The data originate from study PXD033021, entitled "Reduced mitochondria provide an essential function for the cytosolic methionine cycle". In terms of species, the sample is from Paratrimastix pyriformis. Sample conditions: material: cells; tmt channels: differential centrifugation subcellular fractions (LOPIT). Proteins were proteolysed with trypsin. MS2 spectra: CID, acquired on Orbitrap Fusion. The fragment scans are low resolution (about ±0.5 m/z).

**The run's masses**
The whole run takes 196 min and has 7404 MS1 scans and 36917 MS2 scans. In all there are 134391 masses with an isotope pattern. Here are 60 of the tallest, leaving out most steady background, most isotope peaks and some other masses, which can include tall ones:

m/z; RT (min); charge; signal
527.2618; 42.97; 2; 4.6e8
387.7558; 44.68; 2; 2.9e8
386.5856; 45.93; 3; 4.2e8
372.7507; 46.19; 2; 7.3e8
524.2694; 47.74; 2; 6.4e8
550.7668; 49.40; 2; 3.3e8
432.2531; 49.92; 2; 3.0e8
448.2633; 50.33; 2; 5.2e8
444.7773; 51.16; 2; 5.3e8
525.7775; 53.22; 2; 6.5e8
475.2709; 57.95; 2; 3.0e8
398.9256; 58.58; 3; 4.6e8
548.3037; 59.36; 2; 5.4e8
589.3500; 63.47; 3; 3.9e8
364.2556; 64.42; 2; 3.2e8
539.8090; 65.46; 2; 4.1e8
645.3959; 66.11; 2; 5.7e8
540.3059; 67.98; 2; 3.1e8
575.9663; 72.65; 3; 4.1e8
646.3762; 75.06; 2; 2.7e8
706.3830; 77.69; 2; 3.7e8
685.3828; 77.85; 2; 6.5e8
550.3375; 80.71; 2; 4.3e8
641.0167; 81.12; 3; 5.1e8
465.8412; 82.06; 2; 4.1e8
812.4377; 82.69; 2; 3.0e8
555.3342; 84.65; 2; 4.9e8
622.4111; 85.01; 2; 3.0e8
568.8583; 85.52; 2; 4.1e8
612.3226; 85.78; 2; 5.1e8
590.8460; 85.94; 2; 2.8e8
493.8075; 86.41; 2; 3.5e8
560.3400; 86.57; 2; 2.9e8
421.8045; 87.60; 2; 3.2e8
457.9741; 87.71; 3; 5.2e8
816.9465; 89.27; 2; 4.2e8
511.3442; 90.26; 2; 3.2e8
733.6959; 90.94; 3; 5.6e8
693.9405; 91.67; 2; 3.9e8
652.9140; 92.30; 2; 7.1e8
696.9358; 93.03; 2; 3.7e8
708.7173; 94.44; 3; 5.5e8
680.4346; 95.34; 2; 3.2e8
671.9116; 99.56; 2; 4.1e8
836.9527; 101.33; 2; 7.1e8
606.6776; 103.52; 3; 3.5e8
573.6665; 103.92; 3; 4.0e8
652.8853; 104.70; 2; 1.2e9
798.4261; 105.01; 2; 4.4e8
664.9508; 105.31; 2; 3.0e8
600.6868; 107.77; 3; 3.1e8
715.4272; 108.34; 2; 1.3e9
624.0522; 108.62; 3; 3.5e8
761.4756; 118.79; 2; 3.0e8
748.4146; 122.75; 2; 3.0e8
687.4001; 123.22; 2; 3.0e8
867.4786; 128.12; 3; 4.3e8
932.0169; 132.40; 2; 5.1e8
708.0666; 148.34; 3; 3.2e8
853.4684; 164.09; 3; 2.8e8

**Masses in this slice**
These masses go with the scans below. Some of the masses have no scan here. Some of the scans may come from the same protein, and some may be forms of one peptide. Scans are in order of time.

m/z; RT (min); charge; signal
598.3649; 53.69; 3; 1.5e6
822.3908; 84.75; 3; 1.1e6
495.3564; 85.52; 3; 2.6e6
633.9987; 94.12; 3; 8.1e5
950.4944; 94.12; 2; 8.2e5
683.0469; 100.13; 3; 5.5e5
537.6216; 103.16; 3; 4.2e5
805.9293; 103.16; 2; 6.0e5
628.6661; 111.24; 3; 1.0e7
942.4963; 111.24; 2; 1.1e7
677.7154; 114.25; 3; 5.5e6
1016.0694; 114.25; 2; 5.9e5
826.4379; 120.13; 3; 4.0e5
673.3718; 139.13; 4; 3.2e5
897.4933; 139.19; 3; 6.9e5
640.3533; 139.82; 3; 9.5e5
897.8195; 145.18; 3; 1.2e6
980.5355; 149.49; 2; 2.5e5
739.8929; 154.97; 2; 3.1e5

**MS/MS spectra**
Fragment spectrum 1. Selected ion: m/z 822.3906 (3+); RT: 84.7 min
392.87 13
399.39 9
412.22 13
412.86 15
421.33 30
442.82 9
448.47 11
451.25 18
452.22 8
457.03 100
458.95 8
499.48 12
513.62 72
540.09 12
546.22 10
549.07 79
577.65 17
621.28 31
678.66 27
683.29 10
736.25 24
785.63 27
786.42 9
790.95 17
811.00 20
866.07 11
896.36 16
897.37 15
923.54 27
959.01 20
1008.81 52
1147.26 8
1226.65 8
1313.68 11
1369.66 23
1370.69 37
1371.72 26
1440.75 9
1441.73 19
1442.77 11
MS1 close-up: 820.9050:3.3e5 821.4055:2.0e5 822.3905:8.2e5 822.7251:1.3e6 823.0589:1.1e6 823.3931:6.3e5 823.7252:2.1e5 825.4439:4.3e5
What each peak is: 451.25 y3 | 621.28 y5 | 736.25 y6 | 896.36 y7 | 1369.66 y12 | 546.22 b4 | 683.29 b5 | 392.87 b6^2 | 421.33 b7^2 | 457.03 b8^2 | 513.62 b9^2 | 549.07 b10^2 | 577.65 b11^2 | 678.66 b13^2 | 785.63 b15^2 | 452.22 y3 isotope
Best hit: (tmt)-AASSHTGALAGSDDVC(cam)DAVFER
Posterior probability: 0.99

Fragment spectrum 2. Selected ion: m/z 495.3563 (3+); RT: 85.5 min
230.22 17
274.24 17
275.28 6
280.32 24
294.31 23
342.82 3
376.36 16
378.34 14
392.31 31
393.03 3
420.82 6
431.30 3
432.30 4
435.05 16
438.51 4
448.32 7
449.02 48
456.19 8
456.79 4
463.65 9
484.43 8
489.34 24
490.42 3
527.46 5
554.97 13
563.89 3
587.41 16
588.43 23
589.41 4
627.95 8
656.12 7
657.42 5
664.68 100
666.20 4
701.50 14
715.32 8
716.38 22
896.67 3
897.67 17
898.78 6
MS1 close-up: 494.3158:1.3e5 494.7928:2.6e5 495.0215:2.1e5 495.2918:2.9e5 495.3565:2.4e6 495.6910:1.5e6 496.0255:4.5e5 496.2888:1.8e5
What each peak is: 376.36 y1 | 489.34 y2 | 588.43 y3 | 701.50 y4 | 897.67 y6 | 587.41 b1 | 294.31 b1^2 | 392.31 b3^2 | 896.67 b4 | 449.02 b4^2 | 554.97 b6^2 | 490.42 y2 isotope | 589.41 y3 isotope | 898.78 y6 isotope
Best hit: (tmt)-K(tmt)PVIVLK(tmt)
Posterior probability: 0.99

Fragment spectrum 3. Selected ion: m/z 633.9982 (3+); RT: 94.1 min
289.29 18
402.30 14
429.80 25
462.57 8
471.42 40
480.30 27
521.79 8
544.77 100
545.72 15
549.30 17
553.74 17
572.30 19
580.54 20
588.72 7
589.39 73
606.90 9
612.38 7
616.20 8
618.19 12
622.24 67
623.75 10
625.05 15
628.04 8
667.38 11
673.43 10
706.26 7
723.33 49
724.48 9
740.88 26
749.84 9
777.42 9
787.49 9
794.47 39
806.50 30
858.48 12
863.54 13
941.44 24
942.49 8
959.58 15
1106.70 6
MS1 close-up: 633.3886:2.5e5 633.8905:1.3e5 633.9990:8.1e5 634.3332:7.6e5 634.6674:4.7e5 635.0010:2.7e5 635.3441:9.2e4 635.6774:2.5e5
What each peak is: 402.30 y3 | 549.30 y4 | 723.33 y6 | 794.47 y7 | 941.44 y8 | 471.42 y8^2 | 521.79 y9^2 | 673.43 b5 | 787.49 b6 | 858.48 b7 | 429.80 b7^2 | 959.58 b8 | 480.30 b8^2 | 1106.70 b9 | 553.74 b9^2 | 589.39 b10^2 | 749.84 b13^2 | 806.50 b14^2 | 863.54 b15^2 | 706.26 y6-NH3 | 777.42 y7-NH3 | 544.77 b9-H2O^2 | 580.54 b10-H2O^2 | 667.38 b12-H2O^2 | 740.88 b13-H2O^2 | 289.29 y2 or a1 | 628.04 precursor-H2O^3 | 724.48 y6 isotope | 942.49 y8 isotope
Best hit: (tmt)-SVSGLNATFASSM(ox)INR
Posterior probability: 0.99

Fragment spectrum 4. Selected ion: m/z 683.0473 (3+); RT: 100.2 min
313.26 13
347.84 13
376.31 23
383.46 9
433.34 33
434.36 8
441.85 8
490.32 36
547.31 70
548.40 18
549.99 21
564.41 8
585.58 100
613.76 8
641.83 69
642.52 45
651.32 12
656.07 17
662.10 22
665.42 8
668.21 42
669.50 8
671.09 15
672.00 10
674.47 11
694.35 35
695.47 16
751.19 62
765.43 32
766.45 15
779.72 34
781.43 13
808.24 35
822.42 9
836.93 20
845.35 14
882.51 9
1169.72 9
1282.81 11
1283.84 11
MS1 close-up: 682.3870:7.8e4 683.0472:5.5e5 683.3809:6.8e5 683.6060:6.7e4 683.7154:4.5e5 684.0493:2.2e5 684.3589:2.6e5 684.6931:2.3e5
What each peak is: 376.31 y1 | 433.34 y2 | 490.32 y3 | 547.31 y4 | 694.35 y5 | 347.84 y5^2 | 765.43 y6 | 383.46 y6^2 | 845.35 y16^2 | 781.43 b7 | 882.51 b8 | 441.85 b8^2 | 549.99 b10^2 | 1169.72 b11 | 585.58 b11^2 | 1282.81 b12 | 641.83 b12^2 | 751.19 b14^2 | 779.72 b15^2 | 808.24 b16^2 | 651.32 b6-NH3 | 434.36 y2 isotope | 548.40 y4 isotope | 695.47 y5 isotope | 766.45 y6 isotope | 1283.84 b12 isotope
Best hit: (tmt)-AGGPGVLTTDALAM(ox)GGGK(tmt)
Posterior probability: 0.99

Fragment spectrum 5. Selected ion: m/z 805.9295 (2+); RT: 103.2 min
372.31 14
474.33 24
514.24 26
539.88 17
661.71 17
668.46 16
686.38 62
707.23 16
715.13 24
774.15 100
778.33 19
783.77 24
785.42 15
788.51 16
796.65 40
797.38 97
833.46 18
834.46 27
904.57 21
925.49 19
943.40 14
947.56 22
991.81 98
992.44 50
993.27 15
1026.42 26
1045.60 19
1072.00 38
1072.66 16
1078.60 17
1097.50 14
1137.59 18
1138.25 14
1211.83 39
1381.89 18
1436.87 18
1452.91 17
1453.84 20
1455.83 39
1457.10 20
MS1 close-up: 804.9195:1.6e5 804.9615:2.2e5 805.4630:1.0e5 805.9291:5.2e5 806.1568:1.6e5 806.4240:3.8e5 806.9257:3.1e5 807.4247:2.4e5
What each peak is: 707.23 y6 | 778.33 y7 | 925.49 y8 | 1026.42 y9 | 1097.50 y10 | 1211.83 y11 | 514.24 b3 | 686.38 b5 | 833.46 b6 | 904.57 b7 | 991.81 b8 | 1078.60 b9 | 1436.87 b12 | 668.46 b5-H2O | 372.31 a2 | 797.38 precursor-H2O^2
Best hit: (tmt)-GLNATFASSMINR
Posterior probability: 0.99

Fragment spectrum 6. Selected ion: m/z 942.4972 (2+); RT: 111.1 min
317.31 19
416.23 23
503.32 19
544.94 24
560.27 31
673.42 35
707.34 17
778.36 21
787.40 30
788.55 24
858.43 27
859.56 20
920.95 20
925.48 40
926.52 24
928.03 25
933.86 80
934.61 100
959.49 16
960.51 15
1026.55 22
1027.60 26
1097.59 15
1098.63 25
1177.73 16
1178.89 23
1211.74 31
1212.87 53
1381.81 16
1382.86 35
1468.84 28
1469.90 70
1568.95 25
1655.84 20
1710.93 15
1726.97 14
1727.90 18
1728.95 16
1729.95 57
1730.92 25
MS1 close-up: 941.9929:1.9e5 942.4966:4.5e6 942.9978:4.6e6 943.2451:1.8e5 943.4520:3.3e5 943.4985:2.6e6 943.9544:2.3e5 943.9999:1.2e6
Compared with scan 3, this peptide measures about 15.99 Da lighter. Shared peaks include scan 3's b5, b6, b7 and b8. Moved by the same mass: that scan's y6 to 707.34, y7 to 778.36, y8 to 925.48.
What each peak is: 707.34 y6 | 778.36 y7 | 925.48 y8 | 1026.55 y9 | 1097.59 y10 | 1211.74 y11 | 1381.81 y13 | 1468.84 y14 | 317.31 b1 | 416.23 b2 | 503.32 b3 | 560.27 b4 | 673.42 b5 | 787.40 b6 | 858.43 b7 | 959.49 b8 | 1177.73 b10 | 933.86 precursor-H2O^2 | 926.52 y8 isotope
Best hit: (tmt)-SVSGLNATFASSMINR
Posterior probability: 0.99

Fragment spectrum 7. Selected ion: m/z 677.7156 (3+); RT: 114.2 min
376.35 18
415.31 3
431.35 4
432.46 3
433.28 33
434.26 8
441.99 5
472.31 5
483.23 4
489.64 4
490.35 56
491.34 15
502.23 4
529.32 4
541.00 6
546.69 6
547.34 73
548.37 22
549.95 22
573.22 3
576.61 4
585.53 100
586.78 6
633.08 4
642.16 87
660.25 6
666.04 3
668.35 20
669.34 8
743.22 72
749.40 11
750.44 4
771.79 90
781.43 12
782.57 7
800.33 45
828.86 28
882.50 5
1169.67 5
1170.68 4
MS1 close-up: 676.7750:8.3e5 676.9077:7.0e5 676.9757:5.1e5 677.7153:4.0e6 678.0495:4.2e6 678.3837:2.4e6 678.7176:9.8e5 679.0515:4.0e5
Relative to scan 4, this peptide measures about 16.00 Da lighter. Shared peaks include scan 4's b10^2, b11, b11^2, b12^2, y1, y2, y3 and y4. Moved by the same mass, divided by the ion's charge: that scan's b14^2 to 743.22, b15^2 to 771.79, b16^2 to 800.33, y6 to 749.40.
What each peak is: 376.35 y1 | 433.28 y2 | 490.35 y3 | 547.34 y4 | 749.40 y6 | 668.35 b6 | 781.43 b7 | 882.50 b8 | 549.95 b10^2 | 1169.67 b11 | 585.53 b11^2 | 642.16 b12^2 | 743.22 b14^2 | 771.79 b15^2 | 800.33 b16^2 | 472.31 y3-H2O | 529.32 y4-H2O | 483.23 b9-H2O^2 | 434.26 y2 isotope | 491.34 y3 isotope | 548.37 y4 isotope | 669.34 b6 isotope | 750.44 y6 isotope | 782.57 b7 isotope | 1170.68 b11 isotope
Best hit: (tmt)-AGGPGVLTTDALAMGGGK(tmt)
Posterior probability: 0.99

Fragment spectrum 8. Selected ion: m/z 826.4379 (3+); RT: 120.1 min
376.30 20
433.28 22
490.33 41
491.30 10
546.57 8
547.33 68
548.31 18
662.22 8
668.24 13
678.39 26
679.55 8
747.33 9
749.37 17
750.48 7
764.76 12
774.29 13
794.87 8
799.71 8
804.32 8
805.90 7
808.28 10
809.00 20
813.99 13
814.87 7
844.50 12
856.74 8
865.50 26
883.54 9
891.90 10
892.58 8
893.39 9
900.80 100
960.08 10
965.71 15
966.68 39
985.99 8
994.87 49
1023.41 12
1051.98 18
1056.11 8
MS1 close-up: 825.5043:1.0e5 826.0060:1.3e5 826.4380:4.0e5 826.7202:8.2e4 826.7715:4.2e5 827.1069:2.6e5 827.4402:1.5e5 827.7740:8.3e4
Compared with scan 4, the neutral mass is about 430.17 Da heavier. Shared peaks include scan 4's y1, y2, y3 and y4. Shifted by that mass, divided by the ion's charge: scan 4's b15^2 to 994.87 (b21^2 here).
What each peak is: 376.30 y1 | 433.28 y2 | 490.33 y3 | 547.33 y4 | 678.39 y5 | 749.37 y6 | 747.33 b7 | 804.32 b8 | 900.80 b19^2 | 994.87 b21^2 | 1051.98 b23^2 | 844.50 y7-H2O | 892.58 y18-H2O^2 | 491.30 y3 isotope | 548.31 y4 isotope | 679.55 y5 isotope | 750.48 y6 isotope
Best hit: M(ox)TIVTNAGGPGVLTTDALAMGGGK(tmt)
Posterior probability: 0.90

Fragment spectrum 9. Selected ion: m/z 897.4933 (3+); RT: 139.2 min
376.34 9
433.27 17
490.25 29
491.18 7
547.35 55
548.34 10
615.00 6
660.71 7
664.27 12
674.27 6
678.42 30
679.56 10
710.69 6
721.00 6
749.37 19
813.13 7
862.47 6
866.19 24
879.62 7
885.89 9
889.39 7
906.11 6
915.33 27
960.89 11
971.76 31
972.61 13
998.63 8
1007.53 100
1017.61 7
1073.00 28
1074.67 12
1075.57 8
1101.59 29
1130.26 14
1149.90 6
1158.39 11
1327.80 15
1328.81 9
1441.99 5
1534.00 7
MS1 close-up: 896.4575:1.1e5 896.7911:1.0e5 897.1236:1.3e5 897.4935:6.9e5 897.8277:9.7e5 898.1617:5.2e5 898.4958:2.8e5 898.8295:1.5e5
Relative to scan 8, this peptide measures about 213.17 Da heavier. Recurring here: scan 8's y1, y2, y3, y4, y5 and y6. Shifted by that mass, divided by the ion's charge: scan 8's b8 to 1017.61, b19^2 to 1007.53, b23^2 to 1158.39.
What each peak is: 376.34 y1 | 433.27 y2 | 490.25 y3 | 547.35 y4 | 678.42 y5 | 749.37 y6 | 862.47 y7 | 866.19 y17^2 | 889.39 b6 | 1017.61 b8 | 1074.67 b9 | 615.00 b11^2 | 1327.80 b12 | 664.27 b12^2 | 721.00 b13^2 | 879.62 b16^2 | 915.33 b17^2 | 971.76 b18^2 | 1007.53 b19^2 | 1073.00 b20^2 | 1158.39 b23^2 | 813.13 b15-H2O^2 | 906.11 b17-H2O^2 | 491.18 y3 isotope | 548.34 y4 isotope | 679.56 y5 isotope | 1075.57 b9 isotope | 1328.81 b12 isotope
Best hit: (tmt)-MTIVTNAGGPGVLTTDALAMGGGK(tmt)
Posterior probability: 0.99

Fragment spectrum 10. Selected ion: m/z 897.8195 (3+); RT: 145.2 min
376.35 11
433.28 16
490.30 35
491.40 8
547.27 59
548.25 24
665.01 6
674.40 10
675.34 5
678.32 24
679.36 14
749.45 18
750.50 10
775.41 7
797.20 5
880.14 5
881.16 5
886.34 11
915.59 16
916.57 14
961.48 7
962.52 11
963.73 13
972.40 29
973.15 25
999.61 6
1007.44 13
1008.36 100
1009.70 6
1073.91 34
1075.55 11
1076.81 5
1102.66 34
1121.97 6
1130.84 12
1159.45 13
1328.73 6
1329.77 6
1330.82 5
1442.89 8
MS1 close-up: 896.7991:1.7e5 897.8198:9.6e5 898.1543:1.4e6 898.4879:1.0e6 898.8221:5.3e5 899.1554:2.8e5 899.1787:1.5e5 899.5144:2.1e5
Compared with scan 9, this peptide measures about 0.98 Da heavier. Recurring here: scan 9's b19^2, y1, y2, y3, y4, y5 and y6.
What each peak is: 376.35 y1 | 433.28 y2 | 490.30 y3 | 547.27 y4 | 678.32 y5 | 749.45 y6 | 1009.70 y20^2 | 674.40 b4 | 775.41 b5 | 961.48 b7 | 1075.55 b9 | 1328.73 b12 | 665.01 b12^2 | 880.14 b16^2 | 972.40 b18^2 | 1007.44 b19^2 | 915.59 b17^2 or y8-H2O | 491.40 y3 isotope | 548.25 y4 isotope | 675.34 b4 isotope | 679.36 y5 isotope | 750.50 y6 isotope
Best hit: (tmt)-MTIVTN(deam)AGGPGVLTTDALAMGGGK(tmt)
Posterior probability: 0.85

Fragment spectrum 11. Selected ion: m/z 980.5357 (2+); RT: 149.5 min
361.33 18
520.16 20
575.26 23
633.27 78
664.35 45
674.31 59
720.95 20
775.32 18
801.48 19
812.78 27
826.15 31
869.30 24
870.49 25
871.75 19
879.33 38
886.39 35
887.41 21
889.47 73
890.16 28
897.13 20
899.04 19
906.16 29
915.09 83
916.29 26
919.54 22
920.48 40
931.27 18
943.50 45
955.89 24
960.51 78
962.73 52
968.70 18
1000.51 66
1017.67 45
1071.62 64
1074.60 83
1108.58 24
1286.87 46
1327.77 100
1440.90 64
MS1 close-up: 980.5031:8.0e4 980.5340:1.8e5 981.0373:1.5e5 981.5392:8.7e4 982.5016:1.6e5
Compared with scan 9, this peptide measures about 730.40 Da lighter. Recurring here: scan 9's b6, b8, b9 and b12.
What each peak is: 520.16 y5 | 633.27 y6 | 886.39 y9 | 943.50 y10 | 1000.51 y11 | 1071.62 y12 | 1286.87 y14 | 361.33 b1 | 575.26 b3 | 674.31 b4 | 775.32 b5 | 889.47 b6 | 960.51 b7 | 1017.67 b8 | 1074.60 b9 | 1327.77 b12 | 1440.90 b13 | 887.41 y9 isotope
Best hit: (tmt)-MTIVTNAGGPGVLTTDAL
Posterior probability: 0.99

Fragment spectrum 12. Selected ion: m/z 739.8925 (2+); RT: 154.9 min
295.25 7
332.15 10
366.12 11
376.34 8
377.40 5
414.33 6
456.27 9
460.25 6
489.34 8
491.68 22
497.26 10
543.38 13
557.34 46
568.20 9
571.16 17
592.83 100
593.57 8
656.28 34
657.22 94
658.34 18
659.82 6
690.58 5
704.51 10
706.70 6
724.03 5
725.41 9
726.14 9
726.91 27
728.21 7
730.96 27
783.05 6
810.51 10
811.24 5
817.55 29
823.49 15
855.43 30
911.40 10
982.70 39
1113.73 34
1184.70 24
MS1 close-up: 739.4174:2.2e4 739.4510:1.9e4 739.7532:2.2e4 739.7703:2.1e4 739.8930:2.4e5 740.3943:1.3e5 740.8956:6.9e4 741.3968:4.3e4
What each peak is: 295.25 y2 | 366.12 y3 | 497.26 y4 | 568.20 y5 | 823.49 y8 | 414.33 b2 | 543.38 b3 | 656.28 b4 | 911.40 b7 | 982.70 b8 | 1113.73 b9 | 1184.70 b10 | 725.41 b5-H2O | 730.96 precursor-H2O^2
Best hit: (tmt)-LAEISPAAMAEF
Posterior probability: 0.99

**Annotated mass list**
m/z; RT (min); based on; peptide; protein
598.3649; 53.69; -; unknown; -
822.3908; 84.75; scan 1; (tmt)-AASSHTGALAGSDDVC(cam)DAVFER; Acetyl-CoA synthetase (A0ABQ8UX06)
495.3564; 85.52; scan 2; (tmt)-K(tmt)PVIVLK(tmt); Acetyl-CoA synthetase (A0ABQ8UX06)
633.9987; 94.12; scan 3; (tmt)-SVSGLNATFASSM(ox)INR; Acetyl-CoA synthetase (A0ABQ8UX06)
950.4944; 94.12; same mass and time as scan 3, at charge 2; (tmt)-SVSGLNATFASSM(ox)INR; Acetyl-CoA synthetase (A0ABQ8UX06)
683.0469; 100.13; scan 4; (tmt)-AGGPGVLTTDALAM(ox)GGGK(tmt); Acetyl-CoA synthetase (A0ABQ8UX06)
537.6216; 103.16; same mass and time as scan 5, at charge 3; (tmt)-GLNATFASSMINR; Acetyl-CoA synthetase (A0ABQ8UX06)
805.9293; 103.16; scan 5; (tmt)-GLNATFASSMINR; Acetyl-CoA synthetase (A0ABQ8UX06)
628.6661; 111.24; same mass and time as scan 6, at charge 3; (tmt)-SVSGLNATFASSMINR; Acetyl-CoA synthetase (A0ABQ8UX06)
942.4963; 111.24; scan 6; (tmt)-SVSGLNATFASSMINR; Acetyl-CoA synthetase (A0ABQ8UX06)
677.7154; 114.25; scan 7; (tmt)-AGGPGVLTTDALAMGGGK(tmt); Acetyl-CoA synthetase (A0ABQ8UX06)
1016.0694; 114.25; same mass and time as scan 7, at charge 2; (tmt)-AGGPGVLTTDALAMGGGK(tmt); Acetyl-CoA synthetase (A0ABQ8UX06)
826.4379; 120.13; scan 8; M(ox)TIVTNAGGPGVLTTDALAMGGGK(tmt); Acetyl-CoA synthetase (A0ABQ8UX06)
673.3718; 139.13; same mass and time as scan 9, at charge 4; (tmt)-MTIVTNAGGPGVLTTDALAMGGGK(tmt); Acetyl-CoA synthetase (A0ABQ8UX06)
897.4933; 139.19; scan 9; (tmt)-MTIVTNAGGPGVLTTDALAMGGGK(tmt); Acetyl-CoA synthetase (A0ABQ8UX06)
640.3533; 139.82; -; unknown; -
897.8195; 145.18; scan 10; (tmt)-MTIVTN(deam)AGGPGVLTTDALAMGGGK(tmt); Acetyl-CoA synthetase (A0ABQ8UX06)
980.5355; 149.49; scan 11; (tmt)-MTIVTNAGGPGVLTTDAL; Acetyl-CoA synthetase (A0ABQ8UX06)
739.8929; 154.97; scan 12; (tmt)-LAEISPAAMAEF; Acetyl-CoA synthetase (A0ABQ8UX06)

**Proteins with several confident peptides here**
- Scans 1, 2, 3, 4, 5, 6, 7, 8, 9, 10, 11 and 12: 8 peptides of Acetyl-CoA synthetase (PAPYR_1269, A0ABQ8UX06). These scans cover residues 270-285, 366-372, 382-403 and 433-468 of its 862 residues.